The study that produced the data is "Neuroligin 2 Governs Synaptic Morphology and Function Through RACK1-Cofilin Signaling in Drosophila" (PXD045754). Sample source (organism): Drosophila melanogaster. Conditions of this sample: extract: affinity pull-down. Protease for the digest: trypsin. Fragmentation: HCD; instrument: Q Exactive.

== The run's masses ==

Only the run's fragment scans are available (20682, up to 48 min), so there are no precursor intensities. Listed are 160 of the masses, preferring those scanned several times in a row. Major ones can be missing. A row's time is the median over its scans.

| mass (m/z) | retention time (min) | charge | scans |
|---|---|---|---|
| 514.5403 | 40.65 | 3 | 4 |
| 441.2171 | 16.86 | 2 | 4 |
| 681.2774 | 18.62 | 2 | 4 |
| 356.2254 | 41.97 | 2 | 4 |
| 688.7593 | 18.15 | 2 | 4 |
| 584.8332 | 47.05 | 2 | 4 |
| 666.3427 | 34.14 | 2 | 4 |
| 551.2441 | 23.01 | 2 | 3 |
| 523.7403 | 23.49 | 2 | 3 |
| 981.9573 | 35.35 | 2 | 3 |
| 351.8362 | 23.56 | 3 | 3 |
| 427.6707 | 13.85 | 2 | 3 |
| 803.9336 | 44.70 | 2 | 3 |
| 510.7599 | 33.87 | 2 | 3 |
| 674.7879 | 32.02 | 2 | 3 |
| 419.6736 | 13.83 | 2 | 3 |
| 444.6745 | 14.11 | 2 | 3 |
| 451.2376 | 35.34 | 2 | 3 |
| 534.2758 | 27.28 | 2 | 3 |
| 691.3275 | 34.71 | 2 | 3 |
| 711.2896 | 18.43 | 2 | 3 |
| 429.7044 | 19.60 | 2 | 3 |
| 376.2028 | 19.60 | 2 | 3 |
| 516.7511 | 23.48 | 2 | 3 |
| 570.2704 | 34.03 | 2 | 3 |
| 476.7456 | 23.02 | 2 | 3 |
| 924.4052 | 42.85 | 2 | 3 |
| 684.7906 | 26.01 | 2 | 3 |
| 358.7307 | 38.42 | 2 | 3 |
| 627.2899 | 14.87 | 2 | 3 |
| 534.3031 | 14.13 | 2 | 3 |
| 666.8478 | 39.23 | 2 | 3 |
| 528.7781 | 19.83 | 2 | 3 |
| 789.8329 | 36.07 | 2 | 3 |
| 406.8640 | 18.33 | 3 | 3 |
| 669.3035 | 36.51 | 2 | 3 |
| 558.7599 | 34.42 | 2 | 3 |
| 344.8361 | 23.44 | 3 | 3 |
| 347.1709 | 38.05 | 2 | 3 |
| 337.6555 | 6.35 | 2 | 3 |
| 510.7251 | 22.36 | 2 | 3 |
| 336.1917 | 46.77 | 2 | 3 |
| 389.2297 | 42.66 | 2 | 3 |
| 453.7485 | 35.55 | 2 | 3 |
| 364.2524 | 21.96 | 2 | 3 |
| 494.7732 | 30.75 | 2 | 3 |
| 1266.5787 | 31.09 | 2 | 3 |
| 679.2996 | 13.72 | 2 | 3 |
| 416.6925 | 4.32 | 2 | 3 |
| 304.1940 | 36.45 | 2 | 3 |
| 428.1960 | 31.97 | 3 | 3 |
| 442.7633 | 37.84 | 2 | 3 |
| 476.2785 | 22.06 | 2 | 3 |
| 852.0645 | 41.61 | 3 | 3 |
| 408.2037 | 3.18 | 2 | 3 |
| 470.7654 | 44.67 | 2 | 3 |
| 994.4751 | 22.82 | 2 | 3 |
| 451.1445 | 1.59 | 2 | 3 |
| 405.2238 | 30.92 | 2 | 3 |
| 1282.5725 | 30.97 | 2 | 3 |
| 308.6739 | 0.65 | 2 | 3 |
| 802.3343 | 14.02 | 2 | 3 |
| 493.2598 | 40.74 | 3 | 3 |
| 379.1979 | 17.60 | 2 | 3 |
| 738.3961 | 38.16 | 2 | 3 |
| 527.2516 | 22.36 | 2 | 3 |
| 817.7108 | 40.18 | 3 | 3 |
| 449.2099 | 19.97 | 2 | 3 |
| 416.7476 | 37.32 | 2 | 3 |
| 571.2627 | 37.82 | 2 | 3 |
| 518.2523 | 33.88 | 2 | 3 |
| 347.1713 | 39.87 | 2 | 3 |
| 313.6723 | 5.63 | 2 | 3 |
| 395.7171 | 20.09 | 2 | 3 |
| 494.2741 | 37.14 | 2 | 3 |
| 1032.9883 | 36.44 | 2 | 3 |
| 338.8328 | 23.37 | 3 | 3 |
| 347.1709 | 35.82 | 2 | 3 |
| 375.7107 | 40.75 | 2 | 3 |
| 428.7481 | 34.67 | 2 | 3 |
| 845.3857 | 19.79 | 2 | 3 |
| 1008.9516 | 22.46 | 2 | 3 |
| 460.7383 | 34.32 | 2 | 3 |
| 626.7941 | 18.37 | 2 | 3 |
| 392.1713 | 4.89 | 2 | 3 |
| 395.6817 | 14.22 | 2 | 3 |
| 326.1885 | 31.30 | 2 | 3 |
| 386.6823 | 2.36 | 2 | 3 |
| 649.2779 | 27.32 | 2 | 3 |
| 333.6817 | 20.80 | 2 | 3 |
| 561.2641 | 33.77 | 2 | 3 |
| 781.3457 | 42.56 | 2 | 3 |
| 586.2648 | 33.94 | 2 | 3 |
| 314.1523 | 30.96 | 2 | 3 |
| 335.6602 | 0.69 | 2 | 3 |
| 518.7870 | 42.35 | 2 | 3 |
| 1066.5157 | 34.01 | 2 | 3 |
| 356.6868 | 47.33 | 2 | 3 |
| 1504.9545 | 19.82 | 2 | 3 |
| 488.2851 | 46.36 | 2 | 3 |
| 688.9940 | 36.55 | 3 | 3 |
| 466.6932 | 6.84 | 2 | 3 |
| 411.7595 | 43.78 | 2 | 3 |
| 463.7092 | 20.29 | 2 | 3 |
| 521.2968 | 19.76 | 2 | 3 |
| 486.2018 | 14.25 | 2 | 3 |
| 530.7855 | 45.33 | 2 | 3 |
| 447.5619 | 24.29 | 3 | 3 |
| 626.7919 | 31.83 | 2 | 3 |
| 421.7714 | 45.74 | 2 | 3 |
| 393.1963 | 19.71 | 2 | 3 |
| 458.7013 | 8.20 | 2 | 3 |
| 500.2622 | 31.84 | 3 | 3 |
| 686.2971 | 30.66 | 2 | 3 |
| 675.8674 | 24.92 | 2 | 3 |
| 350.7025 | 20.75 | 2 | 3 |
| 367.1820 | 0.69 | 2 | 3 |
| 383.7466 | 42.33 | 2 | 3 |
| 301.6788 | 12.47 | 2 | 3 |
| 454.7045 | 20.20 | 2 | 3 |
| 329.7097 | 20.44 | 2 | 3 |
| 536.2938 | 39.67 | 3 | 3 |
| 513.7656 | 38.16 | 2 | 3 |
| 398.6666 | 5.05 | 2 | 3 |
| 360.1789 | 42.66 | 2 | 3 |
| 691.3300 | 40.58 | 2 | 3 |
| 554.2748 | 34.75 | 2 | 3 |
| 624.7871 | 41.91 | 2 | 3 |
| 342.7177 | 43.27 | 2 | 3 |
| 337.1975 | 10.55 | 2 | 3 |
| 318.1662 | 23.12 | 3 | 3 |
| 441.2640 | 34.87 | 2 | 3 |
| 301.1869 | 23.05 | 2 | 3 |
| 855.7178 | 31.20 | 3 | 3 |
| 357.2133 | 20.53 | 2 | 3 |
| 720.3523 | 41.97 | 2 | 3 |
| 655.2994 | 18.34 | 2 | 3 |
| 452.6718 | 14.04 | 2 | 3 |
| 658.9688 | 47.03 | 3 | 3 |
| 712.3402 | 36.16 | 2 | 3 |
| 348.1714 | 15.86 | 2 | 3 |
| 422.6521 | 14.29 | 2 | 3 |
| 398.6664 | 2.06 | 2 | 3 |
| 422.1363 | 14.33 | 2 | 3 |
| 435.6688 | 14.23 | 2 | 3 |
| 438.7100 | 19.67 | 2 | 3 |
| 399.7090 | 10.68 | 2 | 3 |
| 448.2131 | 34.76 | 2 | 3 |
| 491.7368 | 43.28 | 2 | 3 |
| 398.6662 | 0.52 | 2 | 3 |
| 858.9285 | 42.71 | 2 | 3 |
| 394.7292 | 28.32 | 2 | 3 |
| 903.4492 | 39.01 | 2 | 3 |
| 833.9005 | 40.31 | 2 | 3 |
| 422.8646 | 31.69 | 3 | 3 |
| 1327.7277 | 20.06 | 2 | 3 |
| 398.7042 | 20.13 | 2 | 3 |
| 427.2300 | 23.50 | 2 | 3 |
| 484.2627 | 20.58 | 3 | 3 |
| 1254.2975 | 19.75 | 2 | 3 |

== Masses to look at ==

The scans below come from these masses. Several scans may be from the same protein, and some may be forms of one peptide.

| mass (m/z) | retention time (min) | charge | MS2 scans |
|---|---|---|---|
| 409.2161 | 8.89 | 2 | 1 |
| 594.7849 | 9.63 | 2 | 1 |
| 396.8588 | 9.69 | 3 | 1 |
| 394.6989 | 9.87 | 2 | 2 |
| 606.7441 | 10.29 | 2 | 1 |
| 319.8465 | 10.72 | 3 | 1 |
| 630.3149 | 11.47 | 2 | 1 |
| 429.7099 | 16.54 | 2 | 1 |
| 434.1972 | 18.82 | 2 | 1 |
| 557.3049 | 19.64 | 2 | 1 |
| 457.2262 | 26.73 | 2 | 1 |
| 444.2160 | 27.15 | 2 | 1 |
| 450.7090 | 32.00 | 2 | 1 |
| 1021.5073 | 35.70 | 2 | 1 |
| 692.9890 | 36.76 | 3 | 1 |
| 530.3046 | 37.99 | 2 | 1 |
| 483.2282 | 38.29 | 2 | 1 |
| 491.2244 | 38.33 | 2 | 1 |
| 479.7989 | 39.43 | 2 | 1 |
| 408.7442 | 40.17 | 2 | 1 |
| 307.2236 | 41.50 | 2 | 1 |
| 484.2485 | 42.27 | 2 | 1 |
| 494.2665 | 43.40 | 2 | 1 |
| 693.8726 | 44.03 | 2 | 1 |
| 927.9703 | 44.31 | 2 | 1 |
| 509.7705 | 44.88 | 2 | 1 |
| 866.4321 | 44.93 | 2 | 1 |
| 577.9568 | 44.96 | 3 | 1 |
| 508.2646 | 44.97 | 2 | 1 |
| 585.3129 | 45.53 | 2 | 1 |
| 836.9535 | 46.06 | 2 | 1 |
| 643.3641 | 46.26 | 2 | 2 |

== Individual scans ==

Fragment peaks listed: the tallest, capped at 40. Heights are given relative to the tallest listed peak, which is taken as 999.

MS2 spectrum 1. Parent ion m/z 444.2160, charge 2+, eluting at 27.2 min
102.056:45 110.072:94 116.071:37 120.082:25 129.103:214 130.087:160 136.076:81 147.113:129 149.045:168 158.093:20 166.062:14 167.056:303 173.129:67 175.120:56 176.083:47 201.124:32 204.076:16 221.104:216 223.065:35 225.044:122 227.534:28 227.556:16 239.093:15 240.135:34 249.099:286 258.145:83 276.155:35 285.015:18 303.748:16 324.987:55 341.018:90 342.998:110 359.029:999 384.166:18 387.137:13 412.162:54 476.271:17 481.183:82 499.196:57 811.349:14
Marked peaks:
m/z 147.113: y(1)
m/z 276.155: y(2)
m/z 476.271: y(4)
m/z 249.099: b(2)
m/z 412.162: b(3)
m/z 499.196: b(4)
m/z 129.103: y(1)-H2O
m/z 130.087: y(1)-NH3
m/z 258.145: y(2)-H2O
m/z 481.183: b(4)-H2O
m/z 221.104: a(2)
m/z 384.166: a(3)
m/z 102.056: immonium E
m/z 110.072: immonium H
m/z 136.076: immonium Y
Top hit: [Gln->pyro-Glu]-QHYSLEK (confidence 99%)

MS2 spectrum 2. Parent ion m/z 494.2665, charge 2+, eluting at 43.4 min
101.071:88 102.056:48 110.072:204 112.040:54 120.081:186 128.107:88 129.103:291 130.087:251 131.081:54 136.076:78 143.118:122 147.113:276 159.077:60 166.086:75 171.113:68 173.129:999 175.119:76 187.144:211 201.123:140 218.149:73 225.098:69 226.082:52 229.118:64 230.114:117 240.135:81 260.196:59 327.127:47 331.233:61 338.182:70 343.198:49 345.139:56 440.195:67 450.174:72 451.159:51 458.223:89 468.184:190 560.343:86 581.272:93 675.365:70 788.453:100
Marked peaks:
m/z 147.113: y(1)
m/z 260.196: y(2)
m/z 468.184: b(4)
m/z 581.272: b(5)
m/z 129.103: y(1)-H2O
m/z 130.087: y(1)-NH3
m/z 226.082: b(2)-H2O
m/z 450.174: b(4)-H2O
m/z 451.159: b(4)-NH3
m/z 102.056: a(1)
m/z 338.182: int(SHL)
m/z 110.072: immonium H
m/z 120.081: immonium F
Top hit: [Acetyl]-SNSHLFLK (confidence 99%)
Probably co-isolated: SILDTQLAK, charge 2, m/z 494.79; its peaks: b(2) 201.123, y(2) 218.149, y(3) 331.233, y(5) 560.343, y(6) 675.365, y(7) 788.453

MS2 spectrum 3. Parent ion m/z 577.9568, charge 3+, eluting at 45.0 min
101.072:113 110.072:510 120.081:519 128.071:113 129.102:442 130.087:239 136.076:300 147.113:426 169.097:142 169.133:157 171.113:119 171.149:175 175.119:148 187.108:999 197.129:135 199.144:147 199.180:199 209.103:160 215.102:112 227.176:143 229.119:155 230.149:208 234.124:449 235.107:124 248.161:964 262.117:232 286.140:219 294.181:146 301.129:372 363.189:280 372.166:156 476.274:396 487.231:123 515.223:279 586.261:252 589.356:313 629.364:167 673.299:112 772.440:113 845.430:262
Marked peaks:
m/z 147.113: y(1)
m/z 248.161: y(2)
m/z 363.189: y(3)
m/z 476.274: y(4)
m/z 589.356: y(5)
m/z 215.102: b(2)
m/z 515.223: b(4)
m/z 586.261: b(5)
m/z 673.299: b(6)
m/z 129.102: y(1)-H2O
m/z 130.087: y(1)-NH3
m/z 230.149: y(2)-H2O
m/z 187.108: a(2)
m/z 487.231: a(4)
m/z 199.180: int(LI-CO)
m/z 209.103: int(HA)
m/z 227.176: int(LI)
m/z 229.119: int(DL)
m/z 301.129: int(YH)
m/z 372.166: int(YHA)
m/z 101.072: immonium Q
m/z 110.072: immonium H
m/z 136.076: immonium Y
Top hit: DVYHASQNDLILDTK (confidence 99%)

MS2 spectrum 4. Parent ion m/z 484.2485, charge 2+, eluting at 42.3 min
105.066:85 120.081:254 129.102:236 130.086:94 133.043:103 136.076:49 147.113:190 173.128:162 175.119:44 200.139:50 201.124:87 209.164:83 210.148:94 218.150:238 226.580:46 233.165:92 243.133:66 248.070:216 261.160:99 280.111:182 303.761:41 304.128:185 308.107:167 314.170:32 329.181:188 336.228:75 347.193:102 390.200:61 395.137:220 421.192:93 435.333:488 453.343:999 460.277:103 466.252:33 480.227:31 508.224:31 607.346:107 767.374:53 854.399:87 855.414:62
Marked peaks:
m/z 147.113: y(1)
m/z 218.150: y(2)
m/z 347.193: y(3)
m/z 460.277: y(4)
m/z 607.346: y(5)
m/z 767.374: y(6)
m/z 854.399: y(7)
m/z 201.124: b(2)
m/z 508.224: b(4)
m/z 129.102: y(1)-H2O
m/z 130.086: y(1)-NH3
m/z 200.139: y(2)-H2O
m/z 329.181: y(3)-H2O
m/z 173.128: a(2)
m/z 480.227: a(4)
m/z 314.170: int(LEA)
m/z 390.200: int(FLE)
m/z 395.137: int(SC[Carbamidomethyl]F)
m/z 421.192: int(C[Carbamidomethyl]FL)
m/z 120.081: immonium F
m/z 133.043: immonium C(cam)
Top hit: ISC[Carbamidomethyl]FLEAK (confidence 99%)

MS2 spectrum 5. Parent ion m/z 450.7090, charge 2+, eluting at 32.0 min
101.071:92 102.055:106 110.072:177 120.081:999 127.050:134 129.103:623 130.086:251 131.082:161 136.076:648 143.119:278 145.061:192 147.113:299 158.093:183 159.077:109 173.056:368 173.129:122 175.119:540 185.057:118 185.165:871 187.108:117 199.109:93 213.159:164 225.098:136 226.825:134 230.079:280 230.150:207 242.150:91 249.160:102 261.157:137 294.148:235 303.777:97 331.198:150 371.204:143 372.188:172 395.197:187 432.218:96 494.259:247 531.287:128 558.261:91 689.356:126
Marked peaks:
m/z 147.113: y(1)
m/z 294.148: y(2)
m/z 395.197: y(3)
m/z 558.261: y(4)
m/z 173.056: b(2)
m/z 230.079: b(3)
m/z 129.103: y(1)-H2O
m/z 130.086: y(1)-NH3
m/z 230.150: y(2)-CH4SO
m/z 331.198: y(3)-CH4SO
m/z 494.259: y(4)-CH4SO
m/z 145.061: a(2)
m/z 136.076: immonium Y
Top hit: DGGIYTM[Oxidation]K (confidence 99%)

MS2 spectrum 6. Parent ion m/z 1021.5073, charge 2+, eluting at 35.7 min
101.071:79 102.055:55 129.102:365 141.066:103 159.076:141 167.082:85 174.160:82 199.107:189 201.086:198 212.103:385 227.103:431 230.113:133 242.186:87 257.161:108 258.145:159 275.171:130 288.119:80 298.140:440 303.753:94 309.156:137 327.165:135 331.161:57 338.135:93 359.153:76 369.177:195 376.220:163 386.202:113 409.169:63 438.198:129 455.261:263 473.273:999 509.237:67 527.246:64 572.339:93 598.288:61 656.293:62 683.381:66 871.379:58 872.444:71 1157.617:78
Marked peaks:
m/z 275.171: y(2)
m/z 376.220: y(3)
m/z 473.273: y(4)
m/z 572.339: y(5)
m/z 1157.617: y(10)
m/z 159.076: b(2)
m/z 230.113: b(3)
m/z 359.153: b(4)
m/z 656.293: b(7)
m/z 129.102: y(1)-H2O
m/z 257.161: y(2)-H2O
m/z 258.145: y(2)-NH3
m/z 455.261: y(4)-H2O
m/z 683.381: y(6)-NH3
m/z 141.066: b(2)-H2O
m/z 212.103: b(3)-H2O
m/z 438.198: b(5)-H2O
m/z 331.161: a(4)
m/z 199.107: int(PT)
m/z 201.086: int(AE)
m/z 227.103: int(EP)
m/z 288.119: int(SAE)
m/z 298.140: int(AEP)
m/z 309.156: int(PTQ-H2O)
m/z 327.165: int(PTQ)
m/z 369.177: int(PEAA)
m/z 527.246: int(PEAASA)
m/z 101.071: immonium Q
m/z 102.055: immonium E
Top hit: ASAEPEAASAQDTLQVPTQK (confidence 90%)

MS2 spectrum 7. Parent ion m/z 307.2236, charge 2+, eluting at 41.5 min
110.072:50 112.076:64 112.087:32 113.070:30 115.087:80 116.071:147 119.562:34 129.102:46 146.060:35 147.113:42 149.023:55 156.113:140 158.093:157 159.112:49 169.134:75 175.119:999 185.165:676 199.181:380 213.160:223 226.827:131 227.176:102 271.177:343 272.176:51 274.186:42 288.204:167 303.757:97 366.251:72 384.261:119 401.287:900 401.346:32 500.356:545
Marked peaks: none
Top hit: no confident match

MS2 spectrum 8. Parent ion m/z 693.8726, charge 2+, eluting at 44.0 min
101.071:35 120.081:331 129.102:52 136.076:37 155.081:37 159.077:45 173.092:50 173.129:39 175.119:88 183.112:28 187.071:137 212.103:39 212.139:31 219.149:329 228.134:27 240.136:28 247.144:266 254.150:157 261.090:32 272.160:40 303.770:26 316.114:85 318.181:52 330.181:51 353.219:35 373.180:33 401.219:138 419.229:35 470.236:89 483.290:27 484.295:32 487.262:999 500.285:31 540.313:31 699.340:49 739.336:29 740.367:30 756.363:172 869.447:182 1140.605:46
Marked peaks:
m/z 175.119: y(1)
m/z 487.262: y(4)
m/z 699.340: y(6)
m/z 756.363: y(7)
m/z 869.447: y(8)
m/z 1140.605: y(11)
m/z 247.144: b(2)
m/z 318.181: b(3)
m/z 419.229: b(4)
m/z 373.180: y(3)-NH3
m/z 470.236: y(4)-NH3
m/z 739.336: y(7)-NH3
m/z 401.219: b(4)-H2O
m/z 500.285: b(5)-H2O
m/z 219.149: a(2)
m/z 155.081: int(GP)
m/z 173.092: int(AT)
m/z 212.103: int(PN)
m/z 254.150: int(VAT-H2O)
m/z 272.160: int(VAT)
m/z 120.081: immonium F
Top hit: FVATVIGPDPNTR (confidence 99%)

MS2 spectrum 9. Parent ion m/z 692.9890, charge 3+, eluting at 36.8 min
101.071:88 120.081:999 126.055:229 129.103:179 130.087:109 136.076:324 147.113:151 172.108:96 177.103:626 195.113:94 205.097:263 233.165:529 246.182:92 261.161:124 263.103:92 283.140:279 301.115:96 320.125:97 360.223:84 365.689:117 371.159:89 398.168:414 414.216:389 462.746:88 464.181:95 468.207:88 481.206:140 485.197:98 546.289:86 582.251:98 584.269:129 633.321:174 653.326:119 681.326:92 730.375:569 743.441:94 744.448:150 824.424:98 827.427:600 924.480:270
Marked peaks:
m/z 147.113: y(1)
m/z 246.182: y(2)
m/z 360.223: y(3)
m/z 546.289: y(5)
m/z 633.321: y(6)
m/z 730.375: y(7)
m/z 365.689: y(7)^2
m/z 827.427: y(8)
m/z 414.216: y(8)^2
m/z 924.480: y(9)
m/z 462.746: y(9)^2
m/z 205.097: b(2)
m/z 320.125: b(3)
m/z 129.103: y(1)-H2O
m/z 130.087: y(1)-NH3
m/z 177.103: a(2)
m/z 195.113: int(PP)
m/z 263.103: int(FD)
m/z 283.140: int(PGQ)
m/z 301.115: int(GQD)
m/z 371.159: int(PSGE)
m/z 398.168: int(DPGQ)
m/z 468.207: int(PPSGE)
m/z 485.197: int(PSGEN)
m/z 582.251: int(PPSGEN)
m/z 584.269: int(PSGENV)
m/z 101.071: immonium Q
m/z 120.081: immonium F
m/z 136.076: immonium Y
Top hit: GFDPGQDTYTAPPPSGENVK (confidence 99%)

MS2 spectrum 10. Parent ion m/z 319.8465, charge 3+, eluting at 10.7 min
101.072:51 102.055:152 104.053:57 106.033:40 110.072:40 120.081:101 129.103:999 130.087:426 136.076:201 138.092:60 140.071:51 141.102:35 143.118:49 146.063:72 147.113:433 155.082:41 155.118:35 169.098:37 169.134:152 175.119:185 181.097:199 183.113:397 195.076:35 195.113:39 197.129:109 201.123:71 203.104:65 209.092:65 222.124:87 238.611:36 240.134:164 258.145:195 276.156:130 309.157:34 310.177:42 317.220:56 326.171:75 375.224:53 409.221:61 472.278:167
Marked peaks:
m/z 147.113: y(1)
m/z 276.156: y(2)
m/z 375.224: y(3)
m/z 472.278: y(4)
m/z 129.103: y(1)-H2O
m/z 130.087: y(1)-NH3
m/z 258.145: y(2)-H2O
m/z 102.055: a(1)
m/z 201.123: a(2)
m/z 326.171: int(PVE)
Top hit: EVEKPVEK (confidence 85%)

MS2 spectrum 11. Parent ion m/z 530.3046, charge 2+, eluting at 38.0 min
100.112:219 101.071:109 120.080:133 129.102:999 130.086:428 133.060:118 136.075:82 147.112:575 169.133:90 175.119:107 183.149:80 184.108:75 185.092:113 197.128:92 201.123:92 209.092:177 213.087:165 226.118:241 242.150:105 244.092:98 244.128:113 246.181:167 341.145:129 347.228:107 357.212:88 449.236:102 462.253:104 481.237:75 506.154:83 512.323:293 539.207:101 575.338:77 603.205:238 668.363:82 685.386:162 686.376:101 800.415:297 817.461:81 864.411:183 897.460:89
Marked peaks:
m/z 147.112: y(1)
m/z 347.228: y(3)
m/z 462.253: y(4)
m/z 575.338: y(5)
m/z 244.128: b(2)
m/z 357.212: b(3)
m/z 800.415: b(7)
m/z 129.102: y(1)-H2O
m/z 130.086: y(1)-NH3
m/z 685.386: y(6)-H2O
m/z 686.376: y(6)-NH3
m/z 226.118: b(2)-H2O
m/z 101.071: immonium Q
Top hit: DKIQLDSLK (confidence 99%)

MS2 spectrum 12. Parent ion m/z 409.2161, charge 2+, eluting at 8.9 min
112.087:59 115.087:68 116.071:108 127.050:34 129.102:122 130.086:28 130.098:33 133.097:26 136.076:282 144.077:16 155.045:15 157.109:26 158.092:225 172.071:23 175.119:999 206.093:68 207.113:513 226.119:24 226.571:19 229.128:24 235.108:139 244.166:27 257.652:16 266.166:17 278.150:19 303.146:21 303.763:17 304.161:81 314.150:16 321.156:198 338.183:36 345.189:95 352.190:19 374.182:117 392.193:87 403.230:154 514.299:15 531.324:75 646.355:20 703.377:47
Marked peaks:
m/z 175.119: y(1)
m/z 304.161: y(2)
m/z 403.230: y(3)
m/z 531.324: y(4)
m/z 266.166: y(4)^2
m/z 646.355: y(5)
m/z 703.377: y(6)
m/z 352.190: y(6)^2
m/z 172.071: b(2)
m/z 157.109: y(1)-H2O
m/z 158.092: y(1)-NH3
m/z 514.299: y(4)-NH3
m/z 257.652: y(4)-NH3^2
m/z 155.045: b(2)-NH3
m/z 144.077: a(2)
m/z 112.087: immonium R-NH3
Top hit: NGDKVER (confidence 90%)

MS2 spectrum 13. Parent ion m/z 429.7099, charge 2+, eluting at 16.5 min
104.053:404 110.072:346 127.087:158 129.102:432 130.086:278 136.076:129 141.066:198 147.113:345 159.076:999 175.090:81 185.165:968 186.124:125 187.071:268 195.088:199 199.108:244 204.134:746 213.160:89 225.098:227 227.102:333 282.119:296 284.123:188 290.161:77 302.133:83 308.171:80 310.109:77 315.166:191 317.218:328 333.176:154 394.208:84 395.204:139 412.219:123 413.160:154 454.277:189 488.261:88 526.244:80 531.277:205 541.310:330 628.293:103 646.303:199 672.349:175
Marked peaks:
m/z 147.113: y(1)
m/z 317.218: y(3)
m/z 454.277: y(4)
m/z 541.310: y(5)
m/z 672.349: y(6)
m/z 187.071: b(2)
m/z 129.102: y(1)-H2O
m/z 130.086: y(1)-NH3
m/z 159.076: a(2)
m/z 282.119: int(SHG)
m/z 308.171: int(HGL)
m/z 395.204: int(SHGL)
m/z 413.160: int(MSHG)
m/z 104.053: immonium M
m/z 110.072: immonium H
Top hit: DAMSHGLK (confidence 98%)

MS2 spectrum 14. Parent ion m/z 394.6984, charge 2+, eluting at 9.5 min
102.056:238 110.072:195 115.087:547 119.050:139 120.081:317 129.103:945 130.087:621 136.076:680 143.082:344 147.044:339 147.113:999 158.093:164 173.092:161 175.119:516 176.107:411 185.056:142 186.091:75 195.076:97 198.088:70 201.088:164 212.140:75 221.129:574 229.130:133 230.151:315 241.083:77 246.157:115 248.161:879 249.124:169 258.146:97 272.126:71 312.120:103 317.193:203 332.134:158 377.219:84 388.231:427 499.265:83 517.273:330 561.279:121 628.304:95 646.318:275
Marked peaks:
m/z 175.119: y(1)
m/z 246.157: y(2)
m/z 317.193: y(3)
m/z 388.231: y(4)
m/z 517.273: y(5)
m/z 646.318: y(6)
m/z 143.082: b(2)
m/z 272.126: b(3)
m/z 158.093: y(1)-NH3
m/z 229.130: y(2)-NH3
m/z 499.265: y(5)-H2O
m/z 628.304: y(6)-H2O
m/z 115.087: a(2)
m/z 102.056: immonium E
Top hit: AAEEAAAR (confidence 99%)

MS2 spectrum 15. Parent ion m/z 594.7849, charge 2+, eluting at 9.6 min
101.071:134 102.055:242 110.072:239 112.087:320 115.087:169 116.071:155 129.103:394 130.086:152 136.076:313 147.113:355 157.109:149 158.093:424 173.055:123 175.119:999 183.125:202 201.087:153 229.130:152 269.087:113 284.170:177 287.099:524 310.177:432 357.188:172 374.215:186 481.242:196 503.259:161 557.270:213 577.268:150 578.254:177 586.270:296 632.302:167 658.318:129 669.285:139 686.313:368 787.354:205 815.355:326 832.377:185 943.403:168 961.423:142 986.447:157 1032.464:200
Marked peaks:
m/z 175.119: y(1)
m/z 374.215: y(3)
m/z 503.259: y(4)
m/z 632.302: y(5)
m/z 832.377: y(7)
m/z 961.423: y(8)
m/z 1032.464: y(9)
m/z 357.188: b(3)
m/z 557.270: b(5)
m/z 686.313: b(6)
m/z 815.355: b(7)
m/z 943.403: b(8)
m/z 157.109: y(1)-H2O
m/z 158.093: y(1)-NH3
m/z 229.130: y(2)-NH3
m/z 669.285: b(6)-NH3
m/z 658.318: a(6)
m/z 787.354: a(7)
m/z 586.270: p-NH3^2
m/z 201.087: int(AE)
m/z 101.071: immonium Q
m/z 102.055: immonium E
m/z 112.087: immonium R-NH3
Top hit: RAEAEEEQAR (confidence 99%)

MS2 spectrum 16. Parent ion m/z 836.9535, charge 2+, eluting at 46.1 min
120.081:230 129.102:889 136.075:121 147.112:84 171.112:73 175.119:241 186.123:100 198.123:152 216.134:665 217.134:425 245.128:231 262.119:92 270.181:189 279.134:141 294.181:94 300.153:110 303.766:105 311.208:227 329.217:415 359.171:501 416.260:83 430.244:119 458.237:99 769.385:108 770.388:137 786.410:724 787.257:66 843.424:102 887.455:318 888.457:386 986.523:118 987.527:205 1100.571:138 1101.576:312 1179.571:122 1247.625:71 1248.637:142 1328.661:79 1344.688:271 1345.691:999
Marked peaks:
m/z 175.119: y(1)
m/z 416.260: y(3)
m/z 786.410: y(7)
m/z 887.455: y(8)
m/z 986.523: y(9)
m/z 1100.571: y(10)
m/z 1247.625: y(11)
m/z 1344.688: y(12)
m/z 216.134: b(2)
m/z 329.217: b(3)
m/z 769.385: y(7)-NH3
m/z 198.123: b(2)-H2O
m/z 311.208: b(3)-H2O
m/z 359.171: int(PFN)
m/z 458.237: int(PFNV)
m/z 120.081: immonium F
Top hit: SKIPFNVTPGSEQIR (confidence 99%)

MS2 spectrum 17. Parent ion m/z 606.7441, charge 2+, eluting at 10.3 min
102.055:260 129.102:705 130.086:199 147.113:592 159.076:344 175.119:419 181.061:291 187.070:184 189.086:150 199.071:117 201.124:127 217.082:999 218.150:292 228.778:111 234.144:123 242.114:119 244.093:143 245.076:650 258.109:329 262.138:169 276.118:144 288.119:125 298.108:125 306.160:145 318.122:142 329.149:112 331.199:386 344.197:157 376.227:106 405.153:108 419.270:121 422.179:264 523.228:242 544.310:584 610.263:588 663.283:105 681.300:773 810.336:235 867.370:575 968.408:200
Marked peaks:
m/z 175.119: y(1)
m/z 422.179: y(3)
m/z 523.228: y(4)
m/z 610.263: y(5)
m/z 681.300: y(6)
m/z 810.336: y(7)
m/z 867.370: y(8)
m/z 968.408: y(9)
m/z 245.076: b(2)
m/z 318.122: y(2)-NH3
m/z 405.153: y(3)-NH3
m/z 663.283: y(6)-H2O
m/z 217.082: a(2)
m/z 159.076: int(TG)
m/z 187.070: int(GE)
m/z 189.086: int(ST)
m/z 258.109: int(GEA)
m/z 276.118: int(STS)
m/z 288.119: int(ETG)
m/z 102.055: immonium E
Top hit: DETGEASTSC[Carbamidomethyl]R (confidence 99%)

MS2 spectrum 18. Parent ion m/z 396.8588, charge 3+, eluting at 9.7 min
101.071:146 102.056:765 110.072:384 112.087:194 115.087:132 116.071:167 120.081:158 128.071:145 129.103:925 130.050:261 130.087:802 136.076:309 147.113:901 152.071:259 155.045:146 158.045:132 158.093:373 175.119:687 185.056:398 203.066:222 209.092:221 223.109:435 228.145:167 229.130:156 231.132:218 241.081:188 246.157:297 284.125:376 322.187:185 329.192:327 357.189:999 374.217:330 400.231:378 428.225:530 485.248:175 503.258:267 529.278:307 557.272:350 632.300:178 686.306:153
Same neutral mass as scan 15, in a different charge state and at about the same time. The peaks in common include scan 15's b(3), b(5), b(6), y(1), y(3), y(4) and y(5).
Marked peaks:
m/z 175.119: y(1)
m/z 246.157: y(2)
m/z 374.217: y(3)
m/z 503.258: y(4)
m/z 632.300: y(5)
m/z 228.145: b(2)
m/z 357.189: b(3)
m/z 428.225: b(4)
m/z 557.272: b(5)
m/z 686.306: b(6)
m/z 158.093: y(1)-NH3
m/z 229.130: y(2)-NH3
m/z 485.248: y(4)-H2O
m/z 329.192: a(3)
m/z 400.231: a(4)
m/z 529.278: a(5)
m/z 101.071: immonium Q
m/z 102.056: immonium E
m/z 112.087: immonium R-NH3
Top hit: RAEAEEEQAR (confidence 99%)

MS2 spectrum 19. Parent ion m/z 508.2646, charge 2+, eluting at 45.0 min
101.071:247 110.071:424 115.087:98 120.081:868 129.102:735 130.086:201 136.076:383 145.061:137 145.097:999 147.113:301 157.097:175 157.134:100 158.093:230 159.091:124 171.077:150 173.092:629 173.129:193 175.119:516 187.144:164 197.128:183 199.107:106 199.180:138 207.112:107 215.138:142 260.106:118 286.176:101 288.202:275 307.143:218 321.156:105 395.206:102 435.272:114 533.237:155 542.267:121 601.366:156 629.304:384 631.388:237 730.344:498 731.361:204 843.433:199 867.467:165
Marked peaks:
m/z 175.119: y(1)
m/z 395.206: y(3)
m/z 542.267: y(4)
m/z 629.304: y(5)
m/z 730.344: y(6)
m/z 843.433: y(7)
m/z 173.092: b(2)
m/z 286.176: b(3)
m/z 158.093: y(1)-NH3
m/z 321.156: y(2)-NH3
m/z 145.097: a(2)
m/z 187.144: int(LT-CO)
m/z 197.128: int(LT-H2O)
m/z 215.138: int(LT)
m/z 120.081: immonium F
m/z 136.076: immonium Y
Top hit: TALTSFGYR (confidence 99%)

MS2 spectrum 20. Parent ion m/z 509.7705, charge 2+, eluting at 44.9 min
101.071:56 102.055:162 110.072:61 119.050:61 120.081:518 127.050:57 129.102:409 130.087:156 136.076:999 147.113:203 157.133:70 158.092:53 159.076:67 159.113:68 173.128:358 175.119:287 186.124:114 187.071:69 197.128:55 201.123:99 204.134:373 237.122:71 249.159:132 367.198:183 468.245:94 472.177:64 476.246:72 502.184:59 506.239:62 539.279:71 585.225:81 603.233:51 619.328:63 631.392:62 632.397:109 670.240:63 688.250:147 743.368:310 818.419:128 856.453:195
Marked peaks:
m/z 175.119: y(1)
m/z 506.239: y(4)
m/z 619.328: y(5)
m/z 818.419: y(7)
m/z 201.123: b(2)
m/z 158.092: y(1)-NH3
m/z 173.128: a(2)
m/z 101.071: immonium Q
m/z 102.055: immonium E
Top hit: SIAQLAMER (confidence 70%)

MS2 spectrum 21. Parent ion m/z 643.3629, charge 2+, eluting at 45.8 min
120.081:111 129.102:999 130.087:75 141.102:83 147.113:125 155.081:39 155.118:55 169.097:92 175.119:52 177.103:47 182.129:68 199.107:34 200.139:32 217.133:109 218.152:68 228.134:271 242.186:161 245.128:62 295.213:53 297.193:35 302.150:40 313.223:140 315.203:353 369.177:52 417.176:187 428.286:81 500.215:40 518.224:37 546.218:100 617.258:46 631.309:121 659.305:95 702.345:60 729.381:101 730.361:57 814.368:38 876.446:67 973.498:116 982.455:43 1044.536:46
Marked peaks:
m/z 147.113: y(1)
m/z 218.152: y(2)
m/z 315.203: y(3)
m/z 428.286: y(4)
m/z 876.446: y(8)
m/z 973.498: y(9)
m/z 1044.536: y(10)
m/z 242.186: b(2)
m/z 313.223: b(3)
m/z 129.102: y(1)-H2O
m/z 130.087: y(1)-NH3
m/z 200.139: y(2)-H2O
m/z 297.193: y(3)-H2O
m/z 295.213: b(3)-H2O
m/z 302.150: int(PFG)
m/z 417.176: int(PFGD)
m/z 546.218: int(PFGDE)
m/z 659.305: int(PFGDEL)
m/z 120.081: immonium F
Top hit: LKAPFGDELPAK (confidence 99%)

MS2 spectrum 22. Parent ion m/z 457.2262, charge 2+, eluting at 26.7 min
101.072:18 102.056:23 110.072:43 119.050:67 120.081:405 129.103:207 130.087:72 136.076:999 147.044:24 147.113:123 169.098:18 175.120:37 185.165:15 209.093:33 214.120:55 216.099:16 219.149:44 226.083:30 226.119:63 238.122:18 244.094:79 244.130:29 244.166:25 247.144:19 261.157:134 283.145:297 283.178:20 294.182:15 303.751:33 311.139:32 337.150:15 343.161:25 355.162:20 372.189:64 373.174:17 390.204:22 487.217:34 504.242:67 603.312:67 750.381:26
Marked peaks:
m/z 147.113: y(1)
m/z 261.157: y(2)
m/z 390.204: y(3)
m/z 504.242: y(4)
m/z 603.312: y(5)
m/z 750.381: y(6)
m/z 311.139: b(2)
m/z 129.103: y(1)-H2O
m/z 130.087: y(1)-NH3
m/z 244.130: y(2)-NH3
m/z 372.189: y(3)-H2O
m/z 373.174: y(3)-NH3
m/z 487.217: y(4)-NH3
m/z 283.145: a(2)
m/z 214.120: int(VN)
m/z 216.099: int(NE-CO)
m/z 219.149: int(FV-CO)
m/z 226.083: int(NE-H2O)
m/z 244.094: int(NE)
m/z 247.144: int(FV)
m/z 343.161: int(VNE)
m/z 102.056: immonium E
m/z 120.081: immonium F
m/z 136.076: immonium Y
Top hit: YFVNENK (confidence 99%)

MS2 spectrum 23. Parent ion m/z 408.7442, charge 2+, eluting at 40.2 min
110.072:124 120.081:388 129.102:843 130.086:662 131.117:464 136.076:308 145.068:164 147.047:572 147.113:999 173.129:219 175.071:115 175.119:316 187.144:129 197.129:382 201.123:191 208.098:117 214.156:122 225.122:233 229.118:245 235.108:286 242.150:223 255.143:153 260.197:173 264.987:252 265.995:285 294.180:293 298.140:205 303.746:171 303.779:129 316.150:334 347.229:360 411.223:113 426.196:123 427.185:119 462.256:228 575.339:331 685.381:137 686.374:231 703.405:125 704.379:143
Against scan 11, this peptide measures about 243.12 Da lighter. Shared peaks include scan 11's y(1), y(3), y(4) and y(5).
Marked peaks:
m/z 147.113: y(1)
m/z 260.197: y(2)
m/z 347.229: y(3)
m/z 462.256: y(4)
m/z 575.339: y(5)
m/z 242.150: b(2)
m/z 129.102: y(1)-H2O
m/z 130.086: y(1)-NH3
m/z 685.381: y(6)-H2O
m/z 686.374: y(6)-NH3
m/z 225.122: b(2)-NH3
m/z 214.156: a(2)
m/z 298.140: int(LDS-H2O)
m/z 316.150: int(LDS)
Top hit: IQLDSLK (confidence 99%)

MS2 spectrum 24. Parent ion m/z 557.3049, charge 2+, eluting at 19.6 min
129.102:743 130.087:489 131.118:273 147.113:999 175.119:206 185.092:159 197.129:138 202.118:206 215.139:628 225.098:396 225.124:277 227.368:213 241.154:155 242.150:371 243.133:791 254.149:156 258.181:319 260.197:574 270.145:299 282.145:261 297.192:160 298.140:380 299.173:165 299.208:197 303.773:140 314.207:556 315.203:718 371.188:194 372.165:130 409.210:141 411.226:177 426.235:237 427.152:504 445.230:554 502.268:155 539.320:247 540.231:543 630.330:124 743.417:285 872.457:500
Marked peaks:
m/z 175.119: y(1)
m/z 502.268: y(4)
m/z 630.330: y(5)
m/z 743.417: y(6)
m/z 872.457: y(7)
m/z 242.150: b(2)
m/z 371.188: b(3)
m/z 225.124: b(2)-NH3
Top hit: LQEIQAQQR (confidence 99%)

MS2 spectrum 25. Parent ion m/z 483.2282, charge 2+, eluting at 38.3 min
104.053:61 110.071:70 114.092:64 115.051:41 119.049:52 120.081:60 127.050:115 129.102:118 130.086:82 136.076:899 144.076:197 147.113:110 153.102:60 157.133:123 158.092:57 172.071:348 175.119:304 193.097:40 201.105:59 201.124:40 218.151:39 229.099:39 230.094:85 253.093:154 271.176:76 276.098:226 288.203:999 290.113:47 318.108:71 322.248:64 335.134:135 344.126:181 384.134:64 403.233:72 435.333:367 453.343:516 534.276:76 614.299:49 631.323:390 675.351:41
Marked peaks:
m/z 175.119: y(1)
m/z 288.203: y(2)
m/z 403.233: y(3)
m/z 631.323: y(5)
m/z 172.071: b(2)
m/z 335.134: b(3)
m/z 158.092: y(1)-NH3
m/z 271.176: y(2)-NH3
m/z 614.299: y(5)-NH3
m/z 318.108: b(3)-NH3
m/z 144.076: a(2)
m/z 201.105: int(PM-CO)
m/z 229.099: int(PM)
m/z 344.126: int(PMD)
m/z 104.053: immonium M
m/z 136.076: immonium Y
Top hit: NGYPMDIR (confidence 99%)

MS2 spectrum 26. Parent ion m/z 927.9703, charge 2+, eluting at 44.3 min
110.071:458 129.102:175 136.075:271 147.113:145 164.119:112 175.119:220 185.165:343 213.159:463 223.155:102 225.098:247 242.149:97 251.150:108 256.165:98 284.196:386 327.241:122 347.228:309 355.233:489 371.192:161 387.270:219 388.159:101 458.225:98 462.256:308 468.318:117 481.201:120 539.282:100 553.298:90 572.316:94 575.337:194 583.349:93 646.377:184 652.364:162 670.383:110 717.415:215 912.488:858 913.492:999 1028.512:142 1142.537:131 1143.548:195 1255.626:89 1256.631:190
Marked peaks:
m/z 175.119: y(1)
m/z 387.270: y(3)
m/z 912.488: y(8)
m/z 1142.537: y(10)
m/z 1255.626: y(11)
m/z 213.159: b(2)
m/z 185.165: a(2)
m/z 388.159: int(YSH)
m/z 481.201: int(HLDD)
m/z 110.071: immonium H
m/z 136.075: immonium Y
m/z 913.492: y(8) M+1
Top hit: VLYSHLDDPANQDIVR (confidence 90%)

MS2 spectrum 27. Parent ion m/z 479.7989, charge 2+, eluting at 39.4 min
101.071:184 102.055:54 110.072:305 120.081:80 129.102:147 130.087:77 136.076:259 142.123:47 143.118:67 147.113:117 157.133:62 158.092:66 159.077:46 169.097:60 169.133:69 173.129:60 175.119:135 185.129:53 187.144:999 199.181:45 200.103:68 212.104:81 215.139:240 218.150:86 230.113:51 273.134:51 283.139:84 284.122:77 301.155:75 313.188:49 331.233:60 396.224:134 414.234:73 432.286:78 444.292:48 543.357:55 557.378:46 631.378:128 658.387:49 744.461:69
Marked peaks:
m/z 147.113: y(1)
m/z 218.150: y(2)
m/z 331.233: y(3)
m/z 432.286: y(4)
m/z 631.378: y(6)
m/z 744.461: y(7)
m/z 215.139: b(2)
m/z 129.102: y(1)-H2O
m/z 130.087: y(1)-NH3
m/z 187.144: a(2)
m/z 157.133: int(IA-CO)
m/z 185.129: int(IA)
m/z 200.103: int(AQ)
m/z 212.104: int(QT-H2O)
m/z 230.113: int(QT)
m/z 313.188: int(IAQ)
m/z 414.234: int(IAQT)
m/z 101.071: immonium Q
Top hit: TLIAQTIAK (confidence 99%)

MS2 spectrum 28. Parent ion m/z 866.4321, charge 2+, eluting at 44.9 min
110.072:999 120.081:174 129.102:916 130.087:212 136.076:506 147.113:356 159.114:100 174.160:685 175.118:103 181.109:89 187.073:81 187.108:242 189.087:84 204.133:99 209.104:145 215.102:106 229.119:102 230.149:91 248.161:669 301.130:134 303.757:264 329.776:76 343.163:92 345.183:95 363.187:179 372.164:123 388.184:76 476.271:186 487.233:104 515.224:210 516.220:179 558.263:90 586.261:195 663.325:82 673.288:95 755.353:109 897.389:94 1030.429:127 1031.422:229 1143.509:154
The same neutral mass as scan 3, in a different charge state and at about the same time. Shared peaks include scan 3's b(2), b(4), b(5), b(6), y(1), y(2), y(3) and y(4).
Marked peaks:
m/z 147.113: y(1)
m/z 248.161: y(2)
m/z 363.187: y(3)
m/z 476.271: y(4)
m/z 215.102: b(2)
m/z 515.224: b(4)
m/z 586.261: b(5)
m/z 673.288: b(6)
m/z 1030.429: b(9)
m/z 1143.509: b(10)
m/z 129.102: y(1)-H2O
m/z 130.087: y(1)-NH3
m/z 230.149: y(2)-H2O
m/z 897.389: b(8)-H2O
m/z 187.108: a(2)
m/z 487.233: a(4)
m/z 558.263: a(5)
m/z 181.109: int(HA-CO)
m/z 209.104: int(HA)
m/z 229.119: int(DL)
m/z 301.130: int(YH)
m/z 343.163: int(NDL)
m/z 372.164: int(YHA)
m/z 110.072: immonium H
m/z 136.076: immonium Y
Top hit: DVYHASQNDLILDTK (confidence 99%)

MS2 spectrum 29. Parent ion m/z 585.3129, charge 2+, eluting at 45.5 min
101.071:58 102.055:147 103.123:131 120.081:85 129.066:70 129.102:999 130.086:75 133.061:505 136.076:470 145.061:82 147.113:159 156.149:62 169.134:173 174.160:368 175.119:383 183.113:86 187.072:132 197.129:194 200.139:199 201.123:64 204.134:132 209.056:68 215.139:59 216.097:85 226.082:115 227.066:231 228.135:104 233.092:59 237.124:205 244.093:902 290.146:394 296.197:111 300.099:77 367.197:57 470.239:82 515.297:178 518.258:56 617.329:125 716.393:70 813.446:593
Marked peaks:
m/z 175.119: y(1)
m/z 290.146: y(2)
m/z 518.258: y(4)
m/z 617.329: y(5)
m/z 716.393: y(6)
m/z 813.446: y(7)
m/z 244.093: b(2)
m/z 226.082: b(2)-H2O
m/z 227.066: b(2)-NH3
m/z 216.097: a(2)
m/z 296.197: int(PVV)
m/z 101.071: immonium Q
Top hit: DQIPVVLDDR (confidence 99%)

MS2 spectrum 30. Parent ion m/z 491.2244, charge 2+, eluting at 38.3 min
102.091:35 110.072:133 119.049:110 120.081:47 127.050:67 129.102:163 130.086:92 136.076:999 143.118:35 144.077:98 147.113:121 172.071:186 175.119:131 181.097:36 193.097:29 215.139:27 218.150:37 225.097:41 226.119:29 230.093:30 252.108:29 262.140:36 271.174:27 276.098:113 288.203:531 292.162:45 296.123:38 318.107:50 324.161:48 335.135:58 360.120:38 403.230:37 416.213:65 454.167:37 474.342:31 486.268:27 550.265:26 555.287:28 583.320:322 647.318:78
Compared with scan 25, the neutral mass is about 15.99 Da heavier. Shared peaks include scan 25's b(2), b(3), y(1), y(2) and y(3). Shifted by that mass: scan 25's y(5) to 647.318.
Marked peaks:
m/z 175.119: y(1)
m/z 288.203: y(2)
m/z 403.230: y(3)
m/z 550.265: y(4)
m/z 647.318: y(5)
m/z 324.161: y(5)^2
m/z 172.071: b(2)
m/z 335.135: b(3)
m/z 271.174: y(2)-NH3
m/z 486.268: y(4)-CH4SO
m/z 583.320: y(5)-CH4SO
m/z 292.162: y(5)-CH4SO^2
m/z 318.107: b(3)-NH3
m/z 144.077: a(2)
m/z 360.120: int(PM[Oxidation]D)
m/z 136.076: immonium Y
Top hit: NGYPM[Oxidation]DIR (confidence 99%)

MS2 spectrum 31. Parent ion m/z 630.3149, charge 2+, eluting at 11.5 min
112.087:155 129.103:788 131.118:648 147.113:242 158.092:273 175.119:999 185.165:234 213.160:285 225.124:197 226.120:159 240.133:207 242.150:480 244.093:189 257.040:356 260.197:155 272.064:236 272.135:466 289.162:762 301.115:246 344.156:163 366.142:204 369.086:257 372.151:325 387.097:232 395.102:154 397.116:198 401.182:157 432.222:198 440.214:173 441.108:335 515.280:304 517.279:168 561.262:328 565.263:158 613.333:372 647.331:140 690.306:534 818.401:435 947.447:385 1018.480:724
Marked peaks:
m/z 175.119: y(1)
m/z 432.222: y(3)
m/z 561.262: y(4)
m/z 690.306: y(5)
m/z 818.401: y(6)
m/z 947.447: y(7)
m/z 1018.480: y(8)
m/z 242.150: b(2)
m/z 158.092: y(1)-NH3
m/z 565.263: y(9)-NH3^2
m/z 225.124: b(2)-NH3
m/z 112.087: immonium R-NH3
Top hit: LQAEKEEQER (confidence 99%)

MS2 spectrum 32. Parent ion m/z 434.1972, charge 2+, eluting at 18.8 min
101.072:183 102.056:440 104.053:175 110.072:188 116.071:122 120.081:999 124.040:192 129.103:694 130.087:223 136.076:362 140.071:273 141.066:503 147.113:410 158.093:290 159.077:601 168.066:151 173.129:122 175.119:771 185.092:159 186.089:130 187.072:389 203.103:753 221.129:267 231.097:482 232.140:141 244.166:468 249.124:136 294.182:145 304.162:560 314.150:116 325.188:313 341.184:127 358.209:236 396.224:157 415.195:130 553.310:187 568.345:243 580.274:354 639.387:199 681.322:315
Marked peaks:
m/z 175.119: y(1)
m/z 304.162: y(2)
m/z 580.274: y(4)
m/z 681.322: y(5)
m/z 187.072: b(2)
m/z 158.093: y(1)-NH3
m/z 415.195: y(3)-H2O
m/z 159.077: a(2)
m/z 102.056: immonium E
m/z 120.081: immonium F
Top hit: GETFEER (confidence 95%)

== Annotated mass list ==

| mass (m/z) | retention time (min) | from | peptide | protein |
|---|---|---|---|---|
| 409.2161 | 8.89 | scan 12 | NGDKVER | mAcon1 |
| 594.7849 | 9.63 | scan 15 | RAEAEEEQAR | Strn-Mlck |
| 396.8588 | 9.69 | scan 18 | RAEAEEEQAR | Strn-Mlck |
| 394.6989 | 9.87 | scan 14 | AAEEAAAR | Strn-Mlck |
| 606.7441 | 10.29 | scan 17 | DETGEASTSC[Carbamidomethyl]R | Strn-Mlck |
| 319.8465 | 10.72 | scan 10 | EVEKPVEK | Strn-Mlck |
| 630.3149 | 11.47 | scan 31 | LQAEKEEQER | Strn-Mlck |
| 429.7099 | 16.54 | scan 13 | DAMSHGLK | mAcon1 |
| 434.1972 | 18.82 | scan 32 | GETFEER | Strn-Mlck |
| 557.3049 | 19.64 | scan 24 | LQEIQAQQR | lectin-28C |
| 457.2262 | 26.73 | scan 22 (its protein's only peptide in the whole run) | YFVNENK | Cp38 (rests on one peptide) |
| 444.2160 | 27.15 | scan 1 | [Gln->pyro-Glu]-QHYSLEK | Strn-Mlck |
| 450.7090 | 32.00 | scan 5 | DGGIYTM[Oxidation]K | Strn-Mlck |
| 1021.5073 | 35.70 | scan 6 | ASAEPEAASAQDTLQVPTQK | Strn-Mlck |
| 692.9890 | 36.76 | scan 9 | GFDPGQDTYTAPPPSGENVK | mAcon1 |
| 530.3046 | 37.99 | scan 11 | DKIQLDSLK | Strn-Mlck |
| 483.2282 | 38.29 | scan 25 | NGYPMDIR | mAcon1 |
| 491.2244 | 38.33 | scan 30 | NGYPM[Oxidation]DIR | mAcon1 |
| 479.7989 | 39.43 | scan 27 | TLIAQTIAK | ClpX |
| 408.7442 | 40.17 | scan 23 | IQLDSLK | Strn-Mlck |
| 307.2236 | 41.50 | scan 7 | no label | - |
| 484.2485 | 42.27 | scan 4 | ISC[Carbamidomethyl]FLEAK | Strn-Mlck |
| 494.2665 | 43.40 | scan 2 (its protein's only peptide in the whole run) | [Acetyl]-SNSHLFLK | mRpL43 (rests on one peptide) |
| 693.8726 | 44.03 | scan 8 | FVATVIGPDPNTR | Strn-Mlck |
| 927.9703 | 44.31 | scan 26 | VLYSHLDDPANQDIVR | mAcon1 |
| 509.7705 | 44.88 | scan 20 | SIAQLAMER (uncertain) | ClpX, if the peptide is right |
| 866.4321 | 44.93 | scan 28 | DVYHASQNDLILDTK | Strn-Mlck |
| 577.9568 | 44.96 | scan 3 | DVYHASQNDLILDTK | Strn-Mlck |
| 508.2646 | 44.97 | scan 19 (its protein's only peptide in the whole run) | TALTSFGYR | Alg-2 (rests on one peptide) |
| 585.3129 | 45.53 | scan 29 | DQIPVVLDDR | Strn-Mlck |
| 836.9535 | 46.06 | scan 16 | SKIPFNVTPGSEQIR | mAcon1 |
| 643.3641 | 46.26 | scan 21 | LKAPFGDELPAK | mAcon1 |

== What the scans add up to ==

- Scans 1, 3, 4, 5, 6, 8, 10, 11, 14, 15, 17, 18, 23, 28, 29, 31 and 32: 15 peptides of Stretchin-Mlck, isoform R (Strn-Mlck, A1ZA73). These scans cover residues 13-32, 293-300, 305-311, 315-324, 621-628, 660-668, 688-697, 734-746, 823-837, 851-860, 1184-1191, 1265-1272, 1321-1331 and 1702-1708 of its 1918 residues.
- Scans 9, 12, 13, 16, 21, 25, 26 and 30: 7 peptides of Aconitate hydratase, mitochondrial (mAcon1, Q9VIE8). These scans cover residues 76-91, 379-386, 410-432, 532-563 and 752-758 of its 787 residues.